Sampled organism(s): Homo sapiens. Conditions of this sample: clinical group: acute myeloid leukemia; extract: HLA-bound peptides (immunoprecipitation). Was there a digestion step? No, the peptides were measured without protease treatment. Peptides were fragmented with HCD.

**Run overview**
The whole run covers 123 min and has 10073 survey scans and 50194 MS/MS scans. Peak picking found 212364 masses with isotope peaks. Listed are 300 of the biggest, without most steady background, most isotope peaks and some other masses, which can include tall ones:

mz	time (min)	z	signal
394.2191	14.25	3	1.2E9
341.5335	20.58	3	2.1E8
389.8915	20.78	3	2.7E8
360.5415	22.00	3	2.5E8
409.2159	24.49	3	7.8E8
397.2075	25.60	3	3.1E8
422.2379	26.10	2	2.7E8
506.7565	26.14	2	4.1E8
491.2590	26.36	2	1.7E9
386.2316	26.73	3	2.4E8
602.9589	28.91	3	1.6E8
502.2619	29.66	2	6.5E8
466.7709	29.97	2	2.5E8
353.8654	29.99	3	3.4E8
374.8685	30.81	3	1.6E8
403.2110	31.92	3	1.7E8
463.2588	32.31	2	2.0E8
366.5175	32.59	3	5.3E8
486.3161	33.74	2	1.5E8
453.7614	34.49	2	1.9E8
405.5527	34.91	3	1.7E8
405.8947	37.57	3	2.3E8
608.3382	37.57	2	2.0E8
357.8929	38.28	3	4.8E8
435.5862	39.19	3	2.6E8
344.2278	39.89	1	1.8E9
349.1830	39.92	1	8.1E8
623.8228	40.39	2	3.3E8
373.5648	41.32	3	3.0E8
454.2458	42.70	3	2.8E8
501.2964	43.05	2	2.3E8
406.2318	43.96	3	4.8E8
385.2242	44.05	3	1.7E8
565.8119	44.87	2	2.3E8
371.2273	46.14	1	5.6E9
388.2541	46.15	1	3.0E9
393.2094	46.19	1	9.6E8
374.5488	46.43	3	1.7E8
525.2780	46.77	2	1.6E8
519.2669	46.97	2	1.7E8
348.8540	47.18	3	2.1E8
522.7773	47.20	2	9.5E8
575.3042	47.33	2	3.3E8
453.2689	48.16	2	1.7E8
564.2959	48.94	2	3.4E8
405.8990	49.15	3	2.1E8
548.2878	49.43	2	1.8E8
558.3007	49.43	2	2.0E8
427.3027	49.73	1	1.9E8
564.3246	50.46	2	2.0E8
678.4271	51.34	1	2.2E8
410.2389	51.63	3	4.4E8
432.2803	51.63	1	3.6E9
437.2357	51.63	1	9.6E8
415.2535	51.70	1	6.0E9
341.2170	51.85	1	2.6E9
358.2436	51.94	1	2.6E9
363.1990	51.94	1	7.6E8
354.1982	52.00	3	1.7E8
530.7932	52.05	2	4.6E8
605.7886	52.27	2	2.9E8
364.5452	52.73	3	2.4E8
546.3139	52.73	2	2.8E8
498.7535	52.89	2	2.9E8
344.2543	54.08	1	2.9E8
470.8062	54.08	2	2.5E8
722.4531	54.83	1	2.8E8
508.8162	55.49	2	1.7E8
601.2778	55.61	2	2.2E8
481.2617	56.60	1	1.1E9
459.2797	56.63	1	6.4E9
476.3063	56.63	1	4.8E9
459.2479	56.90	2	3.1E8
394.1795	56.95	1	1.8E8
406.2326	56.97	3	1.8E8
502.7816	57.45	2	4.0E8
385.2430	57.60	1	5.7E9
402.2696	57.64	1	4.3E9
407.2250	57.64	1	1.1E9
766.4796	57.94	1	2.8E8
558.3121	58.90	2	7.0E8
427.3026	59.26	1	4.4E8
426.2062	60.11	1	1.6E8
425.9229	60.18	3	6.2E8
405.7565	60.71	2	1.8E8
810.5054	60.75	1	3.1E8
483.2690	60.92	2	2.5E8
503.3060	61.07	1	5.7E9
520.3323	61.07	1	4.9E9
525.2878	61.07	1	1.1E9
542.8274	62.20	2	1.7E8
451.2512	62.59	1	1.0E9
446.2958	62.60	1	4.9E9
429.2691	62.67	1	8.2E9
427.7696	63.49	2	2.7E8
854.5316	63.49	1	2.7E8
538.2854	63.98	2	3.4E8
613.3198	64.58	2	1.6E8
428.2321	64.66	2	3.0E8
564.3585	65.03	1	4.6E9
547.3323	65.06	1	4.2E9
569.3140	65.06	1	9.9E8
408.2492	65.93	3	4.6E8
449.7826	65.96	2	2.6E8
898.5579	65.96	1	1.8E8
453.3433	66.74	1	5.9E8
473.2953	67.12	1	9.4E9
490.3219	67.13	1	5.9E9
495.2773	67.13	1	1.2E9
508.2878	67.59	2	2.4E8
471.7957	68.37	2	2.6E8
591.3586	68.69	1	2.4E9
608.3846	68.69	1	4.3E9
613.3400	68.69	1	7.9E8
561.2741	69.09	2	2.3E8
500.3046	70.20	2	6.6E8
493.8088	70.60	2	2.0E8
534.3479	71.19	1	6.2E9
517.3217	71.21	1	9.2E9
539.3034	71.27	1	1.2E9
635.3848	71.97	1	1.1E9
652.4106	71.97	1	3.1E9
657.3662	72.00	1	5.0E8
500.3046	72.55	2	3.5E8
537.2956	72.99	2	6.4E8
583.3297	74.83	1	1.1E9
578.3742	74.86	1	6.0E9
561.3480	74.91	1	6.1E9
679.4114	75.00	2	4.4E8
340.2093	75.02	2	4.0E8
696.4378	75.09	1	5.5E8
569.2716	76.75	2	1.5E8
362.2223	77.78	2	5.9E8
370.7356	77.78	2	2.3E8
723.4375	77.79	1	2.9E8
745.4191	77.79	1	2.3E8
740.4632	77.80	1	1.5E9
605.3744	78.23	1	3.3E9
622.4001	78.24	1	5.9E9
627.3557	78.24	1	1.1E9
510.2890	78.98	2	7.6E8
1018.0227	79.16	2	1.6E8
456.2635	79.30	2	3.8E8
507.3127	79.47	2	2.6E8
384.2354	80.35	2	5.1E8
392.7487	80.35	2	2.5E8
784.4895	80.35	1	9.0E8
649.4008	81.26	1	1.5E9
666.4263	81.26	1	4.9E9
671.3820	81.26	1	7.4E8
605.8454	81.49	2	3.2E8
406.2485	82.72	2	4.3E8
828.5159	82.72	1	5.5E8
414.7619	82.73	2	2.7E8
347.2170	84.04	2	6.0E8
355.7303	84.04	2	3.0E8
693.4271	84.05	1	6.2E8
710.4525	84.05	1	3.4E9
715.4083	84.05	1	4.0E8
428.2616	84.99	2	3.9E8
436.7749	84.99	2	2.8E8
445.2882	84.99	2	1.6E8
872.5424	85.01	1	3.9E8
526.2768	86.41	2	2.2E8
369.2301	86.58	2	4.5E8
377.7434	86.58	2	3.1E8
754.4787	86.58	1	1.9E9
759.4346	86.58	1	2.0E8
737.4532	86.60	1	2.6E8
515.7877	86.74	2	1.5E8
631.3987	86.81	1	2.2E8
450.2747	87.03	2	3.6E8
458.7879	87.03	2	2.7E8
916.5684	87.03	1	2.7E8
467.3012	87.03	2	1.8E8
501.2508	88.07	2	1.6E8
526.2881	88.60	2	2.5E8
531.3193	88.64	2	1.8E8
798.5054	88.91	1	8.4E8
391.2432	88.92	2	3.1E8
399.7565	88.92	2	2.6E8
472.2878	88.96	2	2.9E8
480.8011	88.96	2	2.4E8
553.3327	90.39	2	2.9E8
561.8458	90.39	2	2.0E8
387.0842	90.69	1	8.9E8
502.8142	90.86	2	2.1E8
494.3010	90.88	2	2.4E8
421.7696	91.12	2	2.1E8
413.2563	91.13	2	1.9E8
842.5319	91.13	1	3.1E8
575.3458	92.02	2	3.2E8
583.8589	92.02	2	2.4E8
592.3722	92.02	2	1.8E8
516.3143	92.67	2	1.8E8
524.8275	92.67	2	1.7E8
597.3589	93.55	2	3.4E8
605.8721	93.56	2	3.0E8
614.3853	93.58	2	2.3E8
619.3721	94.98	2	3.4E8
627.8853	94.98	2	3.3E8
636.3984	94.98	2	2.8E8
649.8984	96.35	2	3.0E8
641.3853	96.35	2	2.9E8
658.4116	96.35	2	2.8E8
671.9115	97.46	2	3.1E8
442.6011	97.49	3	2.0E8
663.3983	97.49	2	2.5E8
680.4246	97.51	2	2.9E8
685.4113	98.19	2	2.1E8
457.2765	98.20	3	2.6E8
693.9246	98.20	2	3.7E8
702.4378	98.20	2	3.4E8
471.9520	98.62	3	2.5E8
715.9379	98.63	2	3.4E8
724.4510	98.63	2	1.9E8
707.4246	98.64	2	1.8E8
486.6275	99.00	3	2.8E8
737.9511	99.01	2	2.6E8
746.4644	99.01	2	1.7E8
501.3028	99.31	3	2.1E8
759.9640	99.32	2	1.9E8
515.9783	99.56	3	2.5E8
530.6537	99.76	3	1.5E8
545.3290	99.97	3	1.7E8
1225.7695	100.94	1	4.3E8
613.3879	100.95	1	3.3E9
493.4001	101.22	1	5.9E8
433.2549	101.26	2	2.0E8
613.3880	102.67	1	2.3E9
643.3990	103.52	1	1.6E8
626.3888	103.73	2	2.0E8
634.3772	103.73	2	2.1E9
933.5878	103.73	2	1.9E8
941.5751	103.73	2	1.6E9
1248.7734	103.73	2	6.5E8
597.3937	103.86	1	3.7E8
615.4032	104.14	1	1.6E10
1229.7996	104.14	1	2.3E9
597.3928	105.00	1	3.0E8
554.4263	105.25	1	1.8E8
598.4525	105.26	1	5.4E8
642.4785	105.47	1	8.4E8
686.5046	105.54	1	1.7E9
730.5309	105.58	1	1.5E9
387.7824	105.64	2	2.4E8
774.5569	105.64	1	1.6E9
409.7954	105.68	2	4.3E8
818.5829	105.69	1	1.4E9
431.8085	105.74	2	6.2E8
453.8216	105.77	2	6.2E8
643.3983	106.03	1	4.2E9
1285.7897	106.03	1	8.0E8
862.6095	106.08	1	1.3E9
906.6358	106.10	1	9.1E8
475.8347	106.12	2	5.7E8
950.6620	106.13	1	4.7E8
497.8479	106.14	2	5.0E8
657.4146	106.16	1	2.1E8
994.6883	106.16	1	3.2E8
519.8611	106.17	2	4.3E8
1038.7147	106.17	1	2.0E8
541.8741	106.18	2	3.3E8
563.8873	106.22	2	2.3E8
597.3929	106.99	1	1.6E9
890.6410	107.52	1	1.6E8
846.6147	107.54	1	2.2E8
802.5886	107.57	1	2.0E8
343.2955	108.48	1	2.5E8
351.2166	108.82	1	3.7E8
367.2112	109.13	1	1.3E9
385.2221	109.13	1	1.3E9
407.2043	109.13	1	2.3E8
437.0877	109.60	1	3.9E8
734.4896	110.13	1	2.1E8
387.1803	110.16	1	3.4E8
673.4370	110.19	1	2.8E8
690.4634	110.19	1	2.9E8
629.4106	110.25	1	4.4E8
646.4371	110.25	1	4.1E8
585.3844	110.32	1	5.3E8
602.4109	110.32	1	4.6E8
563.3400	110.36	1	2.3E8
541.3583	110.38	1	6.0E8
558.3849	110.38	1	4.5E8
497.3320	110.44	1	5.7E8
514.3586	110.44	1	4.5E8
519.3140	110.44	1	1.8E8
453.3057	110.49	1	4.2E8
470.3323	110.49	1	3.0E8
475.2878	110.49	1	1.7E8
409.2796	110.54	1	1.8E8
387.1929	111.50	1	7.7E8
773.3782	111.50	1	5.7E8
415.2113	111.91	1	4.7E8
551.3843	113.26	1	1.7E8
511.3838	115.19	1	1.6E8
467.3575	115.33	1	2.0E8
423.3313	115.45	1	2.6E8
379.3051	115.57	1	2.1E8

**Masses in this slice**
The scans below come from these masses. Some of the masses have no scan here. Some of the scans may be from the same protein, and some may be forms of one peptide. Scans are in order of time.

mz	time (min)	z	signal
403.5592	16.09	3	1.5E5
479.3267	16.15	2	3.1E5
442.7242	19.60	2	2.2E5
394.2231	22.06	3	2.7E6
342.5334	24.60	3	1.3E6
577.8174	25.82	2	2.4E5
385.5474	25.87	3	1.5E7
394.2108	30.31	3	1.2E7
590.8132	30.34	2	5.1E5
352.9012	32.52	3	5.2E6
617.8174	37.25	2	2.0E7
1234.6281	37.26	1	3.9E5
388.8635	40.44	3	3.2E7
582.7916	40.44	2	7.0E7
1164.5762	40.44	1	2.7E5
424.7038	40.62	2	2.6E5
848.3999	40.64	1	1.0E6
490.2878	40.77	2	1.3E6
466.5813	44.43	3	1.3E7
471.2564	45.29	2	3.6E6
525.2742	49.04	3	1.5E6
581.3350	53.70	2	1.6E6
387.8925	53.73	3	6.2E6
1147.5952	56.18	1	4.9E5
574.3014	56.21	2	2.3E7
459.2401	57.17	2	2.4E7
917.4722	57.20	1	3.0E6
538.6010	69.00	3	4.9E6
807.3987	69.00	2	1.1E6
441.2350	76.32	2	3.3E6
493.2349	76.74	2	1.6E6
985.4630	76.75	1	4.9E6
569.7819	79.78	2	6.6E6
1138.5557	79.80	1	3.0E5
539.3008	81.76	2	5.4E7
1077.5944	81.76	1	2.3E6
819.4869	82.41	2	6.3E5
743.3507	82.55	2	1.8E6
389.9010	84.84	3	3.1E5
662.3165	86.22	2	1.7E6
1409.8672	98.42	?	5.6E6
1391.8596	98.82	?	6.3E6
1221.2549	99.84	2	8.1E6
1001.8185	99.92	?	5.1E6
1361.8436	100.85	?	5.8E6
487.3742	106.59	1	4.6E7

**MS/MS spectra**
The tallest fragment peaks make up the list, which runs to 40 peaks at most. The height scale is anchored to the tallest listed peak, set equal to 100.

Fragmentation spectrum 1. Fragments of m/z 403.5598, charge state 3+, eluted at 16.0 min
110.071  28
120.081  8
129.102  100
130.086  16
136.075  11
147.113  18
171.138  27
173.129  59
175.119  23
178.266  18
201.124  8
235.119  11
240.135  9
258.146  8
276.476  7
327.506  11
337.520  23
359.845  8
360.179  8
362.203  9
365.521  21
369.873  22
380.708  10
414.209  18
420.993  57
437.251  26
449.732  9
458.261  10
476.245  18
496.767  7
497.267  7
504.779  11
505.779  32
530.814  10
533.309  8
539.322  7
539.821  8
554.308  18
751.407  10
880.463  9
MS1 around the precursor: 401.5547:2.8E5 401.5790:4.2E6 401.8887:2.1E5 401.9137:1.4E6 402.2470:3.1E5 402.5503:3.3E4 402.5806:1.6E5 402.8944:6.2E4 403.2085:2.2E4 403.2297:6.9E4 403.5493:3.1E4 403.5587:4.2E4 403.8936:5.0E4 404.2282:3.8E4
Best hit: SLKEFKNSQK, probability 99%
Source protein: Protein Jumonji (JARID2, Q92833)
Ion assignments: immonium F = 120.08, y1-H2O = 129.10, y1-NH3 = 130.09, y1 = 147.11, a2 = 173.13, b2 = 201.12, y2-NH3 = 258.15, y3 = 362.20, b4 = 458.26, y4 = 476.25, y8++ = 504.78, internal KEFK = 533.31, y6 = 751.41, y7 = 880.46

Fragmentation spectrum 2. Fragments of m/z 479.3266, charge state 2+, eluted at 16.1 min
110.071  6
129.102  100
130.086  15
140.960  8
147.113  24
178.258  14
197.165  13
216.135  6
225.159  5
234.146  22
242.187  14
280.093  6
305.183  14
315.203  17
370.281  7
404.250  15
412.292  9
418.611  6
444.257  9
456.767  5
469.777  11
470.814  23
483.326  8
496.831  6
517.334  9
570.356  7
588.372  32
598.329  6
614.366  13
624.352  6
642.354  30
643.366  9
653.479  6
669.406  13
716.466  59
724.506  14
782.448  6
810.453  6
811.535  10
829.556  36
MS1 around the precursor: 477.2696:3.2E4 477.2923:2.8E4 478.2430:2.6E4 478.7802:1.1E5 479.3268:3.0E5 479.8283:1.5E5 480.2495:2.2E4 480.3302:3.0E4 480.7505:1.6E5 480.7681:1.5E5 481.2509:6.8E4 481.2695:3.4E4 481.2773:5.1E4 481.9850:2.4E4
Best hit: KLKAIVASK, probability 99%
Source protein: Ubiquitin carboxyl-terminal hydrolase 19 (USP19, O94966)
Ion assignments: y1-H2O = 129.10, y1-NH3 = 130.09, y1 = 147.11, y2-H2O = 216.14, b2-NH3 = 225.16, y2 = 234.15, b2 = 242.19, y3 = 305.18, b3 = 370.28, y4 = 404.25, internal KAIV = 412.29, precursor-NH3++ = 470.81, y5 = 517.33, y6-H2O = 570.36, y6 = 588.37, b6 = 653.48, y7 = 716.47, b7 = 724.51, b8 = 811.54, y8 = 829.56

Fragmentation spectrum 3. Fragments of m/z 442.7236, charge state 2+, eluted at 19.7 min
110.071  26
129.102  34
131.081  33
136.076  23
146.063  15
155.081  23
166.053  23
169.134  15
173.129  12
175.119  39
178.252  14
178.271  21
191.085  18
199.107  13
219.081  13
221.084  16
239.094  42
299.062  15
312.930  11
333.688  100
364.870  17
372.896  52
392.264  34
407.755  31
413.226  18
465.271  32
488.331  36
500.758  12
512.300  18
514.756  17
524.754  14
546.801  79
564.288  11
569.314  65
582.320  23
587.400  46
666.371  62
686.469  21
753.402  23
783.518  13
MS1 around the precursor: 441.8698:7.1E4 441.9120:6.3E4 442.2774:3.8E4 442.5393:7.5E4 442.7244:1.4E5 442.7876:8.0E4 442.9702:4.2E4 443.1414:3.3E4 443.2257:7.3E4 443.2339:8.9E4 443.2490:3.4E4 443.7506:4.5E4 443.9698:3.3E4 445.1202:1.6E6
Best hit: MSPGVTHR, probability 99%
Source protein: Myocyte-specific enhancer factor 2C (MEF2C, Q06413)
Ion assignments: immonium H = 110.07, y1 = 175.12, a2 = 191.09, b2 = 219.08, y6++ = 333.69, y3 = 413.23, y4 = 512.30, y5 = 569.31, y6 = 666.37, y7 = 753.40

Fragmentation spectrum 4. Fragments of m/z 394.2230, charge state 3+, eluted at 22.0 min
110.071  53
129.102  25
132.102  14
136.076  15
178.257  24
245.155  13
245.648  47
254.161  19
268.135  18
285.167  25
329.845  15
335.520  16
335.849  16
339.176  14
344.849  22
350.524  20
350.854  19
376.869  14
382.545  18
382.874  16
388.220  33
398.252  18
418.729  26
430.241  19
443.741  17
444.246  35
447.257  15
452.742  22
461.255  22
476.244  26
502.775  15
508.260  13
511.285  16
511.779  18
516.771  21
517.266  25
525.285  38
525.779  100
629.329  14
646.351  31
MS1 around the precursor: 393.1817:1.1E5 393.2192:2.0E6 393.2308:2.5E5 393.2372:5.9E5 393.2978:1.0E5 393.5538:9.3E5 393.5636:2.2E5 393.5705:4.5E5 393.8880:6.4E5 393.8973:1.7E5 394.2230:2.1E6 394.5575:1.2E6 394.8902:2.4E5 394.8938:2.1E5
Best hit: QRIHTREQL, probability 99%
Source protein: Zinc finger protein 549 (ZNF549, Q6P9A3)
Ion assignments: immonium H = 110.07, y1 = 132.10, b2 = 285.17, precursor-H2O+++ = 388.22, b3 = 398.25, b7-NH3++ = 452.74, b7++ = 461.26, b8-NH3++ = 516.77, b8++ = 525.29, y5-NH3 = 629.33, y5 = 646.35

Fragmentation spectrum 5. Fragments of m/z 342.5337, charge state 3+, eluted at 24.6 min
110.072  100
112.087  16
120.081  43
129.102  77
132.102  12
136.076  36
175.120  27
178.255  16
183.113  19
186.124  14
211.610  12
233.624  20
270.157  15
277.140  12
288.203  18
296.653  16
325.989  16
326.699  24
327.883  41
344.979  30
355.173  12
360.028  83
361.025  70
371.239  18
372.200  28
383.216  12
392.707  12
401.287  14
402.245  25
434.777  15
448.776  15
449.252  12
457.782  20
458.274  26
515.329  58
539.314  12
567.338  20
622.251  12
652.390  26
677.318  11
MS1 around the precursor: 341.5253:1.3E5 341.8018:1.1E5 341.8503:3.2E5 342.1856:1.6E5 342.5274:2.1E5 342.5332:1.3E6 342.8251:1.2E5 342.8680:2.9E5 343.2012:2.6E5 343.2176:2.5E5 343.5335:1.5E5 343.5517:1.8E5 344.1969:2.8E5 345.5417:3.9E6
Best hit: KGSTHNLRL, probability 99%
Source protein: Netrin receptor UNC5C (UNC5C, O95185)
Ion assignments: immonium H = 110.07, immonium R-NH3 = 112.09, y1 = 132.10, b2 = 186.12, y2 = 288.20, y5++ = 326.70, y3 = 401.29, y8++ = 449.25, y4 = 515.33, y5 = 652.39

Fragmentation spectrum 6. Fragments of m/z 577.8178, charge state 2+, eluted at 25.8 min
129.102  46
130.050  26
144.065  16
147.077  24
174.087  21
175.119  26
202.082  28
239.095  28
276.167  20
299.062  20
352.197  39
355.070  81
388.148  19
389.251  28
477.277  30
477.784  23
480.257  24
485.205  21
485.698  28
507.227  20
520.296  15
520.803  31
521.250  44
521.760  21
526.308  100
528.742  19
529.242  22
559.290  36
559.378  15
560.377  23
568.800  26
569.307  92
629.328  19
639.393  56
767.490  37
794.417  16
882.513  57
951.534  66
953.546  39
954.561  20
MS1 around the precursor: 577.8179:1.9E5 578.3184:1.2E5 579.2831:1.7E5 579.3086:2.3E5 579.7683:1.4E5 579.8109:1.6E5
Best hit: NSADKIHITR, probability 99%
Source protein: Outer kinetochore KNL1 complex subunit KNL1 (KNL1, Q8NG31)
Ion assignments: a2 = 174.09, y1 = 175.12, b2 = 202.08, y2 = 276.17, internal HIT = 352.20, b4 = 388.15, y3 = 389.25, y8++ = 477.28, y9++ = 520.80, y4 = 526.31, precursor-NH3++ = 569.31, b6 = 629.33, y5 = 639.39, y6 = 767.49, y7 = 882.51, y8 = 953.55

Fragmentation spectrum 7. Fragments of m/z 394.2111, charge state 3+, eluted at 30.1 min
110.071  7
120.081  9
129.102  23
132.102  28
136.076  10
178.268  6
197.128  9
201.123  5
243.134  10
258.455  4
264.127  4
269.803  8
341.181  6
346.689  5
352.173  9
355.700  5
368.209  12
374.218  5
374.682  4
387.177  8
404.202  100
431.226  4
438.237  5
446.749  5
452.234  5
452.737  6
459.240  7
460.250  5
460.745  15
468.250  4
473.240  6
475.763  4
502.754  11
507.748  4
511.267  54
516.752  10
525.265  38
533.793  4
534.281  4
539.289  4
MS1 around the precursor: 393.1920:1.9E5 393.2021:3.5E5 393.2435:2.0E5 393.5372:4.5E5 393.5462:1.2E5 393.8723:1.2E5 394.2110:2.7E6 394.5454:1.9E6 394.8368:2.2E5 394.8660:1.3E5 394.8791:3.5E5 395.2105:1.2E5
Best hit: NQRHRDLEL, probability 99%
Source protein: Homocysteine-responsive endoplasmic reticulum-resident ubiquitin-like domain member 1 protein (HERPUD1, Q15011)
Ion assignments: immonium H = 110.07, y1 = 132.10, y2-H2O = 243.13, b5++ = 346.69, b6++ = 404.20, b7-NH3++ = 452.23, b7++ = 460.75, b8-NH3++ = 516.75, b8++ = 525.27, y8++ = 533.79

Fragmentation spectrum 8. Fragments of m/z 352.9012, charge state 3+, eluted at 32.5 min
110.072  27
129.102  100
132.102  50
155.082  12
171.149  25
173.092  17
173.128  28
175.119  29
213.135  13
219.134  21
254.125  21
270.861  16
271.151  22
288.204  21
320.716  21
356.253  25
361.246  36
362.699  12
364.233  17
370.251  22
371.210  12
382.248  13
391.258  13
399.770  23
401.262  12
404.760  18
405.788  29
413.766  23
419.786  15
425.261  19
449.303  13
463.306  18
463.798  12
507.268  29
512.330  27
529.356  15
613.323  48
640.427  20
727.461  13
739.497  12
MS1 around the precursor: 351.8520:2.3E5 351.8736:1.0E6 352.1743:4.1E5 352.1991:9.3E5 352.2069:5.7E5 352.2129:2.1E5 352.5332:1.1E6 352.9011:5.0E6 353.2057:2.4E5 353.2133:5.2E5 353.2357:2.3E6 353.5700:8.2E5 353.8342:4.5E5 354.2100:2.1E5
Best hit: NRIKKVVSI, probability 99%
Source protein: AP-1 complex subunit gamma-1 (AP1G1, O43747)
Ion assignments: y1 = 132.10, y2 = 219.13, b2-NH3 = 254.13, b2 = 271.15, b5++ = 320.72, b6-H2O++ = 361.25, b6++ = 370.25, b7++ = 419.79, b8++ = 463.31, b4 = 512.33, b5 = 640.43, b6 = 739.50

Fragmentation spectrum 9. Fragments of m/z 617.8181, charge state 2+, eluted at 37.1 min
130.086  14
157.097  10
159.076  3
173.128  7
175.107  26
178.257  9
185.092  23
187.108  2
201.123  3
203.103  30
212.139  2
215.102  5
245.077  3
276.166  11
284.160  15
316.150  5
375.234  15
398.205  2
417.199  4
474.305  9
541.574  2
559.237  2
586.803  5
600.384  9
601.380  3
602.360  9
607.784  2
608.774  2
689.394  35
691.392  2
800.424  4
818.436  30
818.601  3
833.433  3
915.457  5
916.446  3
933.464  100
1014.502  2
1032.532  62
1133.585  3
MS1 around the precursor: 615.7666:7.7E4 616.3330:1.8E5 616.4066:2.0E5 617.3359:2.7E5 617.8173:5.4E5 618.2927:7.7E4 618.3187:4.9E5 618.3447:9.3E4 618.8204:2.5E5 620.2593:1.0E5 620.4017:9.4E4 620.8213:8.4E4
Best hit: TTVDESQVVTR, probability 99%
Source protein: Ubiquitin carboxyl-terminal hydrolase 19 (USP19, O94966)
Ion assignments: internal TV-CO = 173.13, a2 = 175.11, b2-H2O = 185.09, internal VD-CO = 187.11, internal TV = 201.12, b2 = 203.10, internal VD = 215.10, internal DE = 245.08, y2 = 276.17, b3-H2O = 284.16, internal TVD = 316.15, y3 = 375.23, b4 = 417.20, y4 = 474.31, y5 = 602.36, y6 = 689.39, y7-H2O = 800.42, y7 = 818.44, y8-H2O = 915.46, y8-NH3 = 916.45, y8 = 933.46, y9 = 1032.53, y10 = 1133.59

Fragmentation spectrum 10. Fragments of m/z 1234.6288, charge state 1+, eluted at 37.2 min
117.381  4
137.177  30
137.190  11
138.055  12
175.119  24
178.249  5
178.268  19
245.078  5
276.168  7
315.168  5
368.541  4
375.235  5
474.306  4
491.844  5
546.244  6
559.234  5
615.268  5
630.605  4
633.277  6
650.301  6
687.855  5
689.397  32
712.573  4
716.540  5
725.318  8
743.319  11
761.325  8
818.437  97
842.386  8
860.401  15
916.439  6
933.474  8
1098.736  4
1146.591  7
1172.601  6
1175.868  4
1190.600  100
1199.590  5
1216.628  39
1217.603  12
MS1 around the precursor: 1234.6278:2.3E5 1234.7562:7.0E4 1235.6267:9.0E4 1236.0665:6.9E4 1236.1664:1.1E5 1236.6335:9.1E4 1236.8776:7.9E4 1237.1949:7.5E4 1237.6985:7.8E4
The same neutral mass as scan 9, in a different charge state and at about the same time. The peaks in common include scan 9's y2, y3, y4, y6, y7 and y8.
Best hit: TTVDESQVVTR, probability 99%
Source protein: Ubiquitin carboxyl-terminal hydrolase 19 (USP19, O94966)
Ion assignments: y1 = 175.12, internal DE = 245.08, y2 = 276.17, internal SQV = 315.17, y3 = 375.24, y4 = 474.31, b5 = 546.24, b6-H2O = 615.27, b6 = 633.28, y6 = 689.40, b7-H2O = 743.32, b7 = 761.33, y7 = 818.44, b8-H2O = 842.39, b8 = 860.40, y8-NH3 = 916.44, y8 = 933.47, precursor-H2O = 1216.63, precursor-NH3 = 1217.60

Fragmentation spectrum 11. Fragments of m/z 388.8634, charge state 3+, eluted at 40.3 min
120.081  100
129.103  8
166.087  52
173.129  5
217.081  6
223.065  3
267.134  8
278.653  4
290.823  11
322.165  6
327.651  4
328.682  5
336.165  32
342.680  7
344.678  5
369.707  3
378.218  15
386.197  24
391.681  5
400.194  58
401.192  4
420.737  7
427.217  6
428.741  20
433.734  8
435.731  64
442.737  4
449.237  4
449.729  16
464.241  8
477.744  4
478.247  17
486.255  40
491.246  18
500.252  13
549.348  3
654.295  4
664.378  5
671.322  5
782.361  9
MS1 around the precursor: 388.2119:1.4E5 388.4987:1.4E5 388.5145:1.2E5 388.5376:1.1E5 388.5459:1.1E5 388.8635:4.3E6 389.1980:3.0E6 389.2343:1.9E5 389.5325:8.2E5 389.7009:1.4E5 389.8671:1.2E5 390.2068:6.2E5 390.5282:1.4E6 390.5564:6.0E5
Best hit: DERNRQVTF, probability 99%
Source protein: Myocyte-specific enhancer factor 2C (MEF2C, Q06413) (or a close relative)
Ion assignments: immonium F = 120.08, y1 = 166.09, a2 = 217.08, y2 = 267.13, b5-NH3++ = 327.65, b5++ = 336.17, b6-NH3++ = 391.68, b6++ = 400.19, b7++ = 449.73, b8-H2O++ = 491.25, b8++ = 500.25, b5-NH3 = 654.30, b5 = 671.32, b6-NH3 = 782.36

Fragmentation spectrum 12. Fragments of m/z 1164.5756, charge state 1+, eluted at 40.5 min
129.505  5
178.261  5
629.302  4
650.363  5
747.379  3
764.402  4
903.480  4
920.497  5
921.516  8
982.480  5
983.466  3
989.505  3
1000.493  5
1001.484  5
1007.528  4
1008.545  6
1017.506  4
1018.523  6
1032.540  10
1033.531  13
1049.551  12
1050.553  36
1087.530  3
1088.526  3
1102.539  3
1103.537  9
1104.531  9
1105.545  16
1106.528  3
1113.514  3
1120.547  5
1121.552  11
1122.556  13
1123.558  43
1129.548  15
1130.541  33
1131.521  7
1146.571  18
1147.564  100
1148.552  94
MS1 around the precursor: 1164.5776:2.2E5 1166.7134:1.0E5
Best hit: DERNRQVTF, probability 99%
Source protein: Myocyte-specific enhancer factor 2C (MEF2C, Q06413) (or a close relative)
Ion assignments: y5 = 650.36, y6-NH3 = 747.38, y6 = 764.40, y7-NH3 = 903.48, y7 = 920.50, b8-NH3 = 982.48, y8-NH3 = 1032.54, y8 = 1049.55, precursor-H2O = 1146.57, precursor-NH3 = 1147.56

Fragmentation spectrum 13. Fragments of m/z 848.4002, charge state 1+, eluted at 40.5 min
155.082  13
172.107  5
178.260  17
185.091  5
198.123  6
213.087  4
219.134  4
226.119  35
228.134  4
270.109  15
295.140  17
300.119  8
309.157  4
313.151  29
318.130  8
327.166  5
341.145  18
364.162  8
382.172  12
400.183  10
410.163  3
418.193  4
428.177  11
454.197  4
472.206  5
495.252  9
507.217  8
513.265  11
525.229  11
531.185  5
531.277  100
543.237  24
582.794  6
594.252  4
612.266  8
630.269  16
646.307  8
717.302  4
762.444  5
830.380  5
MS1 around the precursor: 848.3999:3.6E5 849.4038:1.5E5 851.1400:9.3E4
Best hit: TTDPGASSL, probability 99%
Source protein: Methyl-CpG-binding domain protein 6 (MBD6, Q96DN6)
Ion assignments: internal PG = 155.08, internal DP-CO = 185.09, internal DP = 213.09, y2 = 219.13, internal PGA = 226.12, internal DPG = 270.11, internal PGAS = 313.15, b3 = 318.13, internal DPGA = 341.15, internal PGASS = 400.18, b5-H2O = 454.20, b5 = 472.21, y6-H2O = 513.27, b6-H2O = 525.23, y6 = 531.28, b6 = 543.24, b7-H2O = 612.27, b7 = 630.27, y7 = 646.31, b8 = 717.30, precursor-H2O = 830.38

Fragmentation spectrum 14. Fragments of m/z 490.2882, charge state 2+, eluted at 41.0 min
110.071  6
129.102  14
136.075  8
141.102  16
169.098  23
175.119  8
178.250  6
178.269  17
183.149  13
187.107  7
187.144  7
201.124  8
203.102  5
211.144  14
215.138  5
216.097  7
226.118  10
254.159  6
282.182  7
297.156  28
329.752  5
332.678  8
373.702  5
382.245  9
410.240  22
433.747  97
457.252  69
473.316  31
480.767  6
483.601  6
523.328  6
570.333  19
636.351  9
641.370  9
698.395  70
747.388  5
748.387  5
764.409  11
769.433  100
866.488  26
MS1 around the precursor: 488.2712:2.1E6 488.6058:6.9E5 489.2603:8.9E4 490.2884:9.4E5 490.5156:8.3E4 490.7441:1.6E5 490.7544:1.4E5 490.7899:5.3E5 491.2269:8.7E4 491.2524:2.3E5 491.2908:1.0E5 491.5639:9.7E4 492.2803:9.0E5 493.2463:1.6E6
Best hit: IPAGAIPQGR, probability 99%
Source protein: Netrin receptor UNC5C (UNC5C, O95185)
Ion assignments: internal PA-CO = 141.10, internal PA = 169.10, y1 = 175.12, a2 = 183.15, b2 = 211.14, internal PQ = 226.12, b3 = 282.18, internal PAGA = 297.16, a5 = 382.25, b5 = 410.24, y9++ = 433.75, y4 = 457.25, b6 = 523.33, y5 = 570.33, y6 = 641.37, y7 = 698.40, y8 = 769.43, y9 = 866.49

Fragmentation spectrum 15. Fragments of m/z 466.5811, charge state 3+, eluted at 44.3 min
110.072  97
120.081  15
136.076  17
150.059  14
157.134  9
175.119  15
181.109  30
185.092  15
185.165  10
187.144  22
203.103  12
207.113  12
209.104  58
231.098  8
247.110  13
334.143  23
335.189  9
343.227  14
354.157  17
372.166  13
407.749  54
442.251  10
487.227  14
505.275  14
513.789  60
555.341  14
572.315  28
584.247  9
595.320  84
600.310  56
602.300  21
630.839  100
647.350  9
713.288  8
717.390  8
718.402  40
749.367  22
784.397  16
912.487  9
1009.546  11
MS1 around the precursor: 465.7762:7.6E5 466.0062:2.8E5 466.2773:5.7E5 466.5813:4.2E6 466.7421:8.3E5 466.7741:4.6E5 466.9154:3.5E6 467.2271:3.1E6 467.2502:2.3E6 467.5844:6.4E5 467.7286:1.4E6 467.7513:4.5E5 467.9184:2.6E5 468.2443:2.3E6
Best hit: HAYPDELIRQR, probability 99%
Source protein: Cullin-7 (CUL7, Q14999)
Ion assignments: immonium H = 110.07, immonium Y = 136.08, y1 = 175.12, a2 = 181.11, b2 = 209.10, y5++ = 343.23, b3-H2O = 354.16, b3 = 372.17, y6++ = 407.75, y3-NH3 = 442.25, y8-NH3++ = 505.28, y8++ = 513.79, y4-NH3 = 555.34, b5 = 584.25, y9++ = 595.32, y10++ = 630.84, b6 = 713.29, y7-NH3 = 912.49, y8-NH3 = 1009.55

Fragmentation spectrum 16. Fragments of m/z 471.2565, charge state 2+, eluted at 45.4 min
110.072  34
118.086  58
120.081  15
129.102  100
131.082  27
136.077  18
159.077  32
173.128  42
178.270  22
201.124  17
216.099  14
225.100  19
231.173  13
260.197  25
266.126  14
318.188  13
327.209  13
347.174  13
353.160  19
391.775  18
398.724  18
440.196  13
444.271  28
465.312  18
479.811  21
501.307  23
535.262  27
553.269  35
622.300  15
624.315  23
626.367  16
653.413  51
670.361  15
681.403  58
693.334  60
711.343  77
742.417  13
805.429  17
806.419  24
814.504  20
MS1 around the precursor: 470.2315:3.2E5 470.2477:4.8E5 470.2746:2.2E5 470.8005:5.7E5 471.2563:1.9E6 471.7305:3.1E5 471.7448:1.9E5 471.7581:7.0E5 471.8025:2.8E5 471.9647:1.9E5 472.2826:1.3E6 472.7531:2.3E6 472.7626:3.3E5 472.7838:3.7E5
Best hit: ASLSHQSLV, probability 99%
Source protein: HAUS augmin-like complex subunit 1 (HAUS1, Q96CS2)
Ion assignments: immonium H = 110.07, y1 = 118.09, a2 = 131.08, b2 = 159.08, y2 = 231.17, b7-H2O++ = 347.17, internal SHQ = 353.16, b6 = 624.32, y6 = 670.36, b7-H2O = 693.33, b7 = 711.34, b8-H2O = 806.42

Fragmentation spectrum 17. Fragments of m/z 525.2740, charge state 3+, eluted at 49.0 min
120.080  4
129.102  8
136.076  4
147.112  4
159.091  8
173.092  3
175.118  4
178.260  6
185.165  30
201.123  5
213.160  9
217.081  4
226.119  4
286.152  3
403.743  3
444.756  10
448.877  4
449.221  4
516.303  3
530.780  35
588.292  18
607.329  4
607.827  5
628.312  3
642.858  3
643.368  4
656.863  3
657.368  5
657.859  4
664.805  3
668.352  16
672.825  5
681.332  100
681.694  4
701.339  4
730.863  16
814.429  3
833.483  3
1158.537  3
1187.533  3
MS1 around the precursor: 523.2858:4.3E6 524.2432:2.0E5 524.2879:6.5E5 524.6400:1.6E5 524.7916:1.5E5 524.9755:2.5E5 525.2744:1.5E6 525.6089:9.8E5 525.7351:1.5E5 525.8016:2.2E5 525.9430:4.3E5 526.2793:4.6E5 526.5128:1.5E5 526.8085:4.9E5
Best hit: IVWDGDTTRQVQR, probability 99%
Source protein: WD repeat-containing protein 41 (WDR41, Q9HAD4)
Ion assignments: immonium W = 159.09, y1 = 175.12, a2 = 185.17, b2 = 213.16, internal DT = 217.08, y2-NH3 = 286.15, y7++ = 444.76, y9++ = 530.78, y10++ = 588.29, y11-NH3++ = 672.83, y11++ = 681.33, y12++ = 730.86, y10-NH3 = 1158.54

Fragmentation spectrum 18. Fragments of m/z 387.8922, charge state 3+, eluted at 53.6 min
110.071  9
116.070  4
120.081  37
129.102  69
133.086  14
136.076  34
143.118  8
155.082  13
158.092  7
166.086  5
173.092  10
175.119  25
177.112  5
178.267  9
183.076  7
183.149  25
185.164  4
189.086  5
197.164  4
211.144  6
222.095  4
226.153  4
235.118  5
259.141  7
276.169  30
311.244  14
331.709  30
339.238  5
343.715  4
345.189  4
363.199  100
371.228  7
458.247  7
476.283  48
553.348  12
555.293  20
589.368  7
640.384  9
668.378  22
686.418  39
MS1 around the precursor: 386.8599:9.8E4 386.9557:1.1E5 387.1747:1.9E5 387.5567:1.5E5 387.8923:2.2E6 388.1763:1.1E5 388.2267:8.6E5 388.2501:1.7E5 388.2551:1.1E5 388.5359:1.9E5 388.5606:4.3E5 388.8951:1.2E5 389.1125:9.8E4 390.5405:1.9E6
Best hit: EAFKPILSTR, probability 99%
Source protein: Proteasome assembly chaperone 1 (PSMG1, O95456)
Ion assignments: immonium F = 120.08, y1-NH3 = 158.09, a2 = 173.09, y1 = 175.12, b2-H2O = 183.08, internal PI-CO = 183.15, internal ST = 189.09, internal PI = 211.14, internal KP = 226.15, y2-NH3 = 259.14, y2 = 276.17, internal KPI = 339.24, y6++ = 343.72, y3-H2O = 345.19, y3 = 363.20, y4 = 476.28, b5-H2O = 555.29, y5 = 589.37, b6-H2O = 668.38, y6 = 686.42

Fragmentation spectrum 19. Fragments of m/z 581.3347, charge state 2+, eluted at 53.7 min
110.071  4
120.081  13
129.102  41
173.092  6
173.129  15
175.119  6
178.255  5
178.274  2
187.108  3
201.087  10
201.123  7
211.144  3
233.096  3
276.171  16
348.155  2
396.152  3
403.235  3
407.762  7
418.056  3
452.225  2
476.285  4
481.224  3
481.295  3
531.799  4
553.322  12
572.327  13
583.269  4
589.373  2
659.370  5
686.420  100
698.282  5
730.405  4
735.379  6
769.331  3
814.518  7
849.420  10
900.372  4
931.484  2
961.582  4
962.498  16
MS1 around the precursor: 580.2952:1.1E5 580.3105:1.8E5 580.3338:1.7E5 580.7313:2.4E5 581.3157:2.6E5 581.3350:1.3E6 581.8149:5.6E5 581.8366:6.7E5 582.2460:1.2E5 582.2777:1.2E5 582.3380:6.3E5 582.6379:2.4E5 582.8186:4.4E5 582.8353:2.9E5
The same neutral mass as scan 18, in a different charge state and at about the same time. Recurring here: that scan's y1, y2, y4, y5 and y6.
Best hit: EAFKPILSTR, probability 99%
Source protein: Proteasome assembly chaperone 1 (PSMG1, O95456)
Ion assignments: immonium F = 120.08, a2 = 173.09, internal LS-CO = 173.13, y1 = 175.12, b2 = 201.09, internal LS = 201.12, internal PI = 211.14, y2 = 276.17, b3 = 348.16, y7++ = 407.76, y4 = 476.29, y8++ = 481.30, precursor-H2O++ = 572.33, y5 = 589.37, y6 = 686.42, y7 = 814.52, y8 = 961.58

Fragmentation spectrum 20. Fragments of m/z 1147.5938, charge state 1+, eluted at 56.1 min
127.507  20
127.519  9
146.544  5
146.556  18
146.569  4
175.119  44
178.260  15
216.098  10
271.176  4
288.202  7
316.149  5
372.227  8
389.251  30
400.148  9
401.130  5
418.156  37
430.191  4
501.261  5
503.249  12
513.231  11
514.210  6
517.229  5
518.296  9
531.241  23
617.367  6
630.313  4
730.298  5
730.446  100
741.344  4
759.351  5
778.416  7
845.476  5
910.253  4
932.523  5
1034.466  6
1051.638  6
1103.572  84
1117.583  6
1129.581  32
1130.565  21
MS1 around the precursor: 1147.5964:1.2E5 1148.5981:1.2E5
Best hit: TNSDIVETLR, probability 99%
Source protein: Myocyte-specific enhancer factor 2C (MEF2C, Q06413)
Ion assignments: y1 = 175.12, b2 = 216.10, y2 = 288.20, internal SDI = 316.15, y3 = 389.25, b4 = 418.16, internal NSDI = 430.19, a5 = 503.25, b5-H2O = 513.23, b5-NH3 = 514.21, y4 = 518.30, b5 = 531.24, y5 = 617.37, b6 = 630.31, y6 = 730.45, b7-H2O = 741.34, b7 = 759.35, y7 = 845.48, y8 = 932.52, precursor-H2O = 1129.58, precursor-NH3 = 1130.57

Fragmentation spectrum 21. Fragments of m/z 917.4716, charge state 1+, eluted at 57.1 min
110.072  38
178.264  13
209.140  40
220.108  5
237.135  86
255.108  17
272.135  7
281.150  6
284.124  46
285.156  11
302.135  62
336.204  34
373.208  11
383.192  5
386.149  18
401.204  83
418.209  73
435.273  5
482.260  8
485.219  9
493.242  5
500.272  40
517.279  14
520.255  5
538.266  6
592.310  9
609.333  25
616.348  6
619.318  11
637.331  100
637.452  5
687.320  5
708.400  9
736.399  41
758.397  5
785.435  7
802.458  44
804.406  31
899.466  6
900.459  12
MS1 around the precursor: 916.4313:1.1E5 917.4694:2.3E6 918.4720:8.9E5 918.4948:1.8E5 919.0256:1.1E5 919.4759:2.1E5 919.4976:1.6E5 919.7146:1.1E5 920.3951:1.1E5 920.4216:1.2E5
Best hit: DSVVVHVY, probability 99%
Source protein: Ubiquitin carboxyl-terminal hydrolase 19 (USP19, O94966)
Ion assignments: immonium H = 110.07, internal VH-CO = 209.14, internal VH = 237.14, y2 = 281.15, b3 = 302.14, internal VVH = 336.20, a4 = 373.21, b4-H2O = 383.19, b4 = 401.20, y3 = 418.21, internal VVVH = 435.27, b5-H2O = 482.26, b5 = 500.27, y4 = 517.28, a6 = 609.33, y5 = 616.35, b6-H2O = 619.32, b6 = 637.33, b7 = 736.40, precursor-H2O = 899.47

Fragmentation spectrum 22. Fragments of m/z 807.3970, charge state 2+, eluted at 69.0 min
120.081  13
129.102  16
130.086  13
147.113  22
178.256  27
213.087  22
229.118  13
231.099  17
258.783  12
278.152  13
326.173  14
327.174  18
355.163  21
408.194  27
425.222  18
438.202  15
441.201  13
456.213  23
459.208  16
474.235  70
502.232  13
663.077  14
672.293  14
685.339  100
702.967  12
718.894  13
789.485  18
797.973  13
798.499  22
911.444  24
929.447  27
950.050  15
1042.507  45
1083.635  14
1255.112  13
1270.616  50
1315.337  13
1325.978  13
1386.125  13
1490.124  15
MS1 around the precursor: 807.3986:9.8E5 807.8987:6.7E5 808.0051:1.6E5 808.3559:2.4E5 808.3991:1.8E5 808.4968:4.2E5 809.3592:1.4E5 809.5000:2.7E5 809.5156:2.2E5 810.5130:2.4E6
Best hit: ETIDINKDPYFMK, probability 99%
Source protein: Splicing factor 3A subunit 2 (SF3A2, Q15428)
Ion assignments: immonium F = 120.08, y1-H2O = 129.10, y1-NH3 = 130.09, y1 = 147.11, b2-H2O = 213.09, internal ID = 229.12, b2 = 231.10, y2 = 278.15, b3-H2O = 326.17, y3-NH3 = 408.19, y3 = 425.22, b4-H2O = 441.20, b4 = 459.21, y5 = 685.34, b8-H2O = 911.44, y8 = 1042.51, y10 = 1270.62

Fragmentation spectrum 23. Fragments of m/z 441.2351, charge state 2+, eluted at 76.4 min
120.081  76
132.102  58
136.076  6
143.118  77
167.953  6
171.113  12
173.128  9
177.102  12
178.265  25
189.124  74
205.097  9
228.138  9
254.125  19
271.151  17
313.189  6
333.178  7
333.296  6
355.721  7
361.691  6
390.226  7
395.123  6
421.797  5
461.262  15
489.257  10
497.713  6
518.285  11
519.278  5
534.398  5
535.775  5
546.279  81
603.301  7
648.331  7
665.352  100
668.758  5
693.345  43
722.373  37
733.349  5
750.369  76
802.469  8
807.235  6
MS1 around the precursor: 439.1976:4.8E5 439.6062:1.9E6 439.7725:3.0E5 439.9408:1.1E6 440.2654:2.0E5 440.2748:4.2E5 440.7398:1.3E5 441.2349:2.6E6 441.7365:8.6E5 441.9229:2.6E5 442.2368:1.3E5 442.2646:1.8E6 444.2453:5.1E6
Best hit: NRFAGFGI, probability 99%
Source protein: Mitochondrial outer membrane protein SLC25A46 (SLC25A46, Q96AG3)
Ion assignments: immonium F = 120.08, y1 = 132.10, y2-H2O = 171.11, internal GF-CO = 177.10, y2 = 189.12, internal GF = 205.10, b2-NH3 = 254.13, b2 = 271.15, a3 = 390.23, a4 = 461.26, b4 = 489.26, a5 = 518.29, b5 = 546.28, a6 = 665.35, b6 = 693.35, a7 = 722.37, b7-NH3 = 733.35, b7 = 750.37

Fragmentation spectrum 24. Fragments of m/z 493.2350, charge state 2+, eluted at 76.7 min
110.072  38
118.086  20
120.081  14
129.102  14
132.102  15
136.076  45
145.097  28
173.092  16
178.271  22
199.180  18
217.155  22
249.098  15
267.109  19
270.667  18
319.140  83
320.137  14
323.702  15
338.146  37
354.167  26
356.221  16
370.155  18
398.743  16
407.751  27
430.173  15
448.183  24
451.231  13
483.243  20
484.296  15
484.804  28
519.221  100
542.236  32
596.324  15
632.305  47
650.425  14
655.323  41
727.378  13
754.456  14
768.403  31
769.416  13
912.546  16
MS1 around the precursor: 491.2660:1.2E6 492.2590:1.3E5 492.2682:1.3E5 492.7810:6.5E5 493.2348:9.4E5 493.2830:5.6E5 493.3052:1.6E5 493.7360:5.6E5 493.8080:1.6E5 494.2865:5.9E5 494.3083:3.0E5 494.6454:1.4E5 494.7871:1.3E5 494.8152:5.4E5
Best hit: [Gln->pyro-Glu]-QELLAEHY, probability 99%
Source protein: Protein BTG1 (BTG1, P62324)
Ion assignments: immonium H = 110.07, immonium Y = 136.08, y2 = 319.14, internal AEH-H2O = 320.14, internal AEH = 338.15, b3 = 354.17, internal ELL = 356.22, y3-H2O = 430.17, y3 = 448.18, internal LAEH = 451.23, y4 = 519.22, y5 = 632.31, y6-H2O = 727.38

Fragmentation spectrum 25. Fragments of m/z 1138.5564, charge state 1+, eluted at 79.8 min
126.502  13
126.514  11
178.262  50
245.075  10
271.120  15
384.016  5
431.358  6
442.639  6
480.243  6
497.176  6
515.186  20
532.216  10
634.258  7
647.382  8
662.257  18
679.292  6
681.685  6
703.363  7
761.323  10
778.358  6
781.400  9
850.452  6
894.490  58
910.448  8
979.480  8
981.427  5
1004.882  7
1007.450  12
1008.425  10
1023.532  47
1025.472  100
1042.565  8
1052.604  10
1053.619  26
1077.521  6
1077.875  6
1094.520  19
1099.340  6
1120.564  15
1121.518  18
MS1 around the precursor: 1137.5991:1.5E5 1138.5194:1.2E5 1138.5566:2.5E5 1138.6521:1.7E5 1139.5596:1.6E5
Best hit: DEMRFVTQI, probability 99%
Source protein: Protein Jumonji (JARID2, Q92833)
Ion assignments: b2 = 245.08, b4-NH3 = 515.19, b4 = 532.22, b5-NH3 = 662.26, b5 = 679.29, b6-NH3 = 761.32, b6 = 778.36, y7 = 894.49, b8 = 1007.45, y8 = 1023.53, precursor-H2O = 1120.56, precursor-NH3 = 1121.52

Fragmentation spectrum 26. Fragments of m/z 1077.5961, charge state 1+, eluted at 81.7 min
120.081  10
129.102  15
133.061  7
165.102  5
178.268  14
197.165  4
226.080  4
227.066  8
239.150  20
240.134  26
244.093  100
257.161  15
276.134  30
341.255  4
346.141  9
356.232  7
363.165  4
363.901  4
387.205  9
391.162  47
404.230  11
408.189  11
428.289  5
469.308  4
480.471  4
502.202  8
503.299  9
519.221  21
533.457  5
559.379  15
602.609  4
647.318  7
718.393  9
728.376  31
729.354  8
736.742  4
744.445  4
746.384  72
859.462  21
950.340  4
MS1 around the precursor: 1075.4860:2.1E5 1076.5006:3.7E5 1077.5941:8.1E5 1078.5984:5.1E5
Best hit: DQFQKVLSL, probability 99%
Source protein: Elongator complex protein 2 (ELP2, Q6IA86)
Ion assignments: immonium F = 120.08, b2 = 244.09, internal QK = 257.16, internal QF = 276.13, internal KVL = 341.26, internal QKV = 356.23, a3 = 363.17, b3 = 391.16, internal FQK = 404.23, internal KVLS = 428.29, internal FQKV = 503.30, b4 = 519.22, y5 = 559.38, b5 = 647.32, a6 = 718.39, b6-H2O = 728.38, b6-NH3 = 729.35, b6 = 746.38, b7 = 859.46

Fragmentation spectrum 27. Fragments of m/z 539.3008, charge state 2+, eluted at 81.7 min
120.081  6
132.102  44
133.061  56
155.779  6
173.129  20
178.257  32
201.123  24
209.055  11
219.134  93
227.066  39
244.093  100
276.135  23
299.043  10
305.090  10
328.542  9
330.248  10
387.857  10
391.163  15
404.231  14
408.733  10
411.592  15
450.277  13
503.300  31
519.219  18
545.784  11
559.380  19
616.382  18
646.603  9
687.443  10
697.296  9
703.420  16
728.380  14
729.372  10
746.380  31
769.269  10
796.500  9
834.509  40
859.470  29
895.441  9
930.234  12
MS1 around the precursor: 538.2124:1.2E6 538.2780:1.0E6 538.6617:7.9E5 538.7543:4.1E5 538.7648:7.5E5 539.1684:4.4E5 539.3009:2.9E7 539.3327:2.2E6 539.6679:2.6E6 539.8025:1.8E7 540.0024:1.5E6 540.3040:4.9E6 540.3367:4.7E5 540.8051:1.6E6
Same neutral mass as scan 26, in a different charge state and at about the same time. The peaks in common include scan 26's b2, b3, b4, b6, b7 and y5.
Best hit: DQFQKVLSL, probability 99%
Source protein: Elongator complex protein 2 (ELP2, Q6IA86)
Ion assignments: immonium F = 120.08, y1 = 132.10, y2-H2O = 201.12, y2 = 219.13, b2-NH3 = 227.07, b2 = 244.09, internal QF = 276.14, b3 = 391.16, internal FQK = 404.23, internal FQKV = 503.30, b4 = 519.22, y5 = 559.38, y6 = 687.44, b6-H2O = 728.38, b6 = 746.38, y7 = 834.51, b7 = 859.47

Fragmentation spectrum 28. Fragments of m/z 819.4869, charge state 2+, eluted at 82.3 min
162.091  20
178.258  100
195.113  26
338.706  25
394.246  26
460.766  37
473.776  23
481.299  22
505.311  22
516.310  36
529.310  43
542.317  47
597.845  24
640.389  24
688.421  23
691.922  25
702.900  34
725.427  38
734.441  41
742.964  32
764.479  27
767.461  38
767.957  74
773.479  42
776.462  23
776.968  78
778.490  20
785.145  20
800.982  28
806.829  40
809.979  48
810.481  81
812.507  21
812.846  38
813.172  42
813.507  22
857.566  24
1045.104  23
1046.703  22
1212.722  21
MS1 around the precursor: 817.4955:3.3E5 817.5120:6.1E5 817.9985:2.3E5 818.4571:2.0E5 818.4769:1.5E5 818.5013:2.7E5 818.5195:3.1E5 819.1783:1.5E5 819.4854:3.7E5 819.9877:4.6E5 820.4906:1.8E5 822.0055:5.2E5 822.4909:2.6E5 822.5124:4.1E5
Best hit: unknown

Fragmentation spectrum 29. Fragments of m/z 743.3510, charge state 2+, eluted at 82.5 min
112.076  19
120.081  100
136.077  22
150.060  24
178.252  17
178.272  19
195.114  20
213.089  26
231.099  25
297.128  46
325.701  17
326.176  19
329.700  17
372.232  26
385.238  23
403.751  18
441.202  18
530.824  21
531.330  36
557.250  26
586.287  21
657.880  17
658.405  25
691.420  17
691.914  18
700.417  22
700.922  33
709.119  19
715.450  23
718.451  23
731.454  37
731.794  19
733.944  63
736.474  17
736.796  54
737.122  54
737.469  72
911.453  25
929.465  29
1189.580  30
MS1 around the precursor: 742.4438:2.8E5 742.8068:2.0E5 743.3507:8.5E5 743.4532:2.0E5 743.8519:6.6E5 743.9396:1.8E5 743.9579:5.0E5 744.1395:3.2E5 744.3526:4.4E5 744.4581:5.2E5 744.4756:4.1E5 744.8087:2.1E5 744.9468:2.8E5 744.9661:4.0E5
Compared with scan 22, the neutral mass is about 128.09 Da lighter. Shared peaks include that scan's b2. Moved by the same mass: scan 22's y2 to 150.06 (y1 here), y3 to 297.13 (y2 here), y5 to 557.25 (y4 here).
Best hit: ETIDINKDPYFM, probability 90%
Source protein: Splicing factor 3A subunit 2 (SF3A2, Q15428)
Ion assignments: immonium F = 120.08, immonium Y = 136.08, y1 = 150.06, b2-H2O = 213.09, b2 = 231.10, y2 = 297.13, b3-H2O = 326.18, b4-H2O = 441.20, y4 = 557.25, b10-H2O++ = 586.29, b8-H2O = 911.45, b8 = 929.47, b10 = 1189.58

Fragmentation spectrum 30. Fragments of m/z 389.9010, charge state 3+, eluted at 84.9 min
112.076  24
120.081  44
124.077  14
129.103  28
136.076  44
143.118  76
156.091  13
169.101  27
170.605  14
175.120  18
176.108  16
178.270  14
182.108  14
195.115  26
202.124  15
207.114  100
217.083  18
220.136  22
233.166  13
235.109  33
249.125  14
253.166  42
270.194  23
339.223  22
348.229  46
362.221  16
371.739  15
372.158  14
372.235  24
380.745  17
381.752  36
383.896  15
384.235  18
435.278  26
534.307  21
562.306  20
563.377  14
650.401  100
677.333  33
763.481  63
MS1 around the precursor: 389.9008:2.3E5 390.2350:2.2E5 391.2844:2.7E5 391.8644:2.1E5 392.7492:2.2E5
Best hit: AVSFISKFLR, probability 99%
Source protein: Protein BTG1 (BTG1, P62324)
Ion assignments: immonium F = 120.08, a2 = 143.12, y1 = 175.12, y2-H2O = 270.19, precursor-H2O+++ = 383.90, precursor-NH3+++ = 384.24, y3 = 435.28, y4 = 563.38, y5 = 650.40, y6 = 763.48

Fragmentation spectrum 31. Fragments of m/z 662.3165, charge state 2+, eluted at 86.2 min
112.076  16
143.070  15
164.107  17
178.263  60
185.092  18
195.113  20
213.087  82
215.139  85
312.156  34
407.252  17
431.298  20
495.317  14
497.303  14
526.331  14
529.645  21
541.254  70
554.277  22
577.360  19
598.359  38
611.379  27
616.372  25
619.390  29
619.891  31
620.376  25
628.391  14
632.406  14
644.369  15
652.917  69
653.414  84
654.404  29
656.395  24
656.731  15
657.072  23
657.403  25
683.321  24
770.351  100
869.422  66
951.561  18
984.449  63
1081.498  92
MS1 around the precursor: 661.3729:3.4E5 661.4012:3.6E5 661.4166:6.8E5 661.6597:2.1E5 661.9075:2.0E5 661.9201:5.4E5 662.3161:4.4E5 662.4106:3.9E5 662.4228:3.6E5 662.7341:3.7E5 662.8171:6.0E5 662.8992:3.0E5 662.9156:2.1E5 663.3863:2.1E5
Best hit: ELPDVSEFMTR, probability 99%
Source protein: Endoplasmic reticulum membrane protein complex subunit 7 (EMC7, Q9NPA0)
Ion assignments: a2 = 215.14, internal PDV = 312.16, y9++ = 541.25, b5 = 554.28, y5 = 683.32, b7 = 770.35, y7 = 869.42, y8 = 984.45, y9 = 1081.50

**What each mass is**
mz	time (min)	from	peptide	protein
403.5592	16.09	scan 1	SLKEFKNSQK	JARID2
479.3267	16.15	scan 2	KLKAIVASK	USP19
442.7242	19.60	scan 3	MSPGVTHR	MEF2C
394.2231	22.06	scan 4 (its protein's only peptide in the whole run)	QRIHTREQL	ZNF549 (rests on one peptide)
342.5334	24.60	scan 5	KGSTHNLRL	UNC5C
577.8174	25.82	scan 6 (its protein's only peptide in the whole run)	NSADKIHITR	KNL1 (rests on one peptide)
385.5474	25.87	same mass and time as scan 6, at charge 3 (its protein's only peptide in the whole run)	NSADKIHITR	KNL1 (rests on one peptide)
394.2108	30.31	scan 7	NQRHRDLEL	HERPUD1
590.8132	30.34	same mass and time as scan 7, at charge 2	NQRHRDLEL	HERPUD1
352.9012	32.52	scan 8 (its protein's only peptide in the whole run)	NRIKKVVSI	AP1G1 (rests on one peptide)
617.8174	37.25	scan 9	TTVDESQVVTR	USP19
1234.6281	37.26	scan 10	TTVDESQVVTR	USP19
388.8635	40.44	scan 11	DERNRQVTF	MEF2C (or a close relative)
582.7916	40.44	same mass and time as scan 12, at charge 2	DERNRQVTF	MEF2C (or a close relative)
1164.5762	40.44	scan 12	DERNRQVTF	MEF2C (or a close relative)
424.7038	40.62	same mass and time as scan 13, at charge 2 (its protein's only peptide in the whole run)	TTDPGASSL	MBD6 (rests on one peptide)
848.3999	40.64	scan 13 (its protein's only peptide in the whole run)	TTDPGASSL	MBD6 (rests on one peptide)
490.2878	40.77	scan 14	IPAGAIPQGR	UNC5C
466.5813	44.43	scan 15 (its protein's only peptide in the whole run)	HAYPDELIRQR	CUL7 (rests on one peptide)
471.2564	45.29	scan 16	ASLSHQSLV	HAUS1
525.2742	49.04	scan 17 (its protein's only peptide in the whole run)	IVWDGDTTRQVQR	WDR41 (rests on one peptide)
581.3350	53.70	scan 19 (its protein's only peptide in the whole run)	EAFKPILSTR	PSMG1 (rests on one peptide)
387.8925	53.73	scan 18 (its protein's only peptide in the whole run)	EAFKPILSTR	PSMG1 (rests on one peptide)
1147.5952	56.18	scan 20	TNSDIVETLR	MEF2C
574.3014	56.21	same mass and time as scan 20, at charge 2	TNSDIVETLR	MEF2C
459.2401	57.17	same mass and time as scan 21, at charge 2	DSVVVHVY	USP19
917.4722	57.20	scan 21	DSVVVHVY	USP19
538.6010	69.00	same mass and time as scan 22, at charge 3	ETIDINKDPYFMK	SF3A2
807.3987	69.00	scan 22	ETIDINKDPYFMK	SF3A2
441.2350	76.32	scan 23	NRFAGFGI	SLC25A46
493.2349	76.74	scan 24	[Gln->pyro-Glu]-QELLAEHY	BTG1
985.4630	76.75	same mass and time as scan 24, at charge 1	[Gln->pyro-Glu]-QELLAEHY	BTG1
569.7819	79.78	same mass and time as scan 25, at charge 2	DEMRFVTQI	JARID2
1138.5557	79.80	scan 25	DEMRFVTQI	JARID2
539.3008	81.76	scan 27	DQFQKVLSL	ELP2
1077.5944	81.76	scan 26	DQFQKVLSL	ELP2
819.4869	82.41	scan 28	not assigned	-
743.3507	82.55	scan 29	ETIDINKDPYFM	SF3A2
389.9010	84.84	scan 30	AVSFISKFLR	BTG1
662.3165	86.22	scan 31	ELPDVSEFMTR	EMC7
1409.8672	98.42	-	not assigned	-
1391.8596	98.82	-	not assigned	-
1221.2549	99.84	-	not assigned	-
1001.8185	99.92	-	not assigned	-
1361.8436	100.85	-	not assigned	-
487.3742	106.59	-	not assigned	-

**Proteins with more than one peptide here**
- Scans 1 and 25: 2 peptides of Protein Jumonji (JARID2, Q92833). These scans cover residues 36-45 and 603-611 of its 1246 residues.
- Scans 2, 9, 10 and 21: 3 peptides of Ubiquitin carboxyl-terminal hydrolase 19 (USP19, O94966). These scans cover residues 295-302, 569-577 and 1194-1204 of its 1318 residues.
- Scans 3, 11, 12 and 20: 3 peptides of Myocyte-specific enhancer factor 2C (MEF2C, Q06413). These scans cover residues 13-21, 80-89 and 182-189 of its 473 residues. 1 of the peptides could also come from a close relative.
- Scans 5 and 14: 2 peptides of Netrin receptor UNC5C (UNC5C, O95185). These scans cover residues 554-563 and 735-743 of its 931 residues.
- Scans 22 and 29: 2 peptides of Splicing factor 3A subunit 2 (SF3A2, Q15428). These scans cover residues 36-48 of its 464 residues.
- Scans 24 and 30: 2 peptides of Protein BTG1 (BTG1, P62324). These scans cover residues 18-27 and 45-52 of its 171 residues.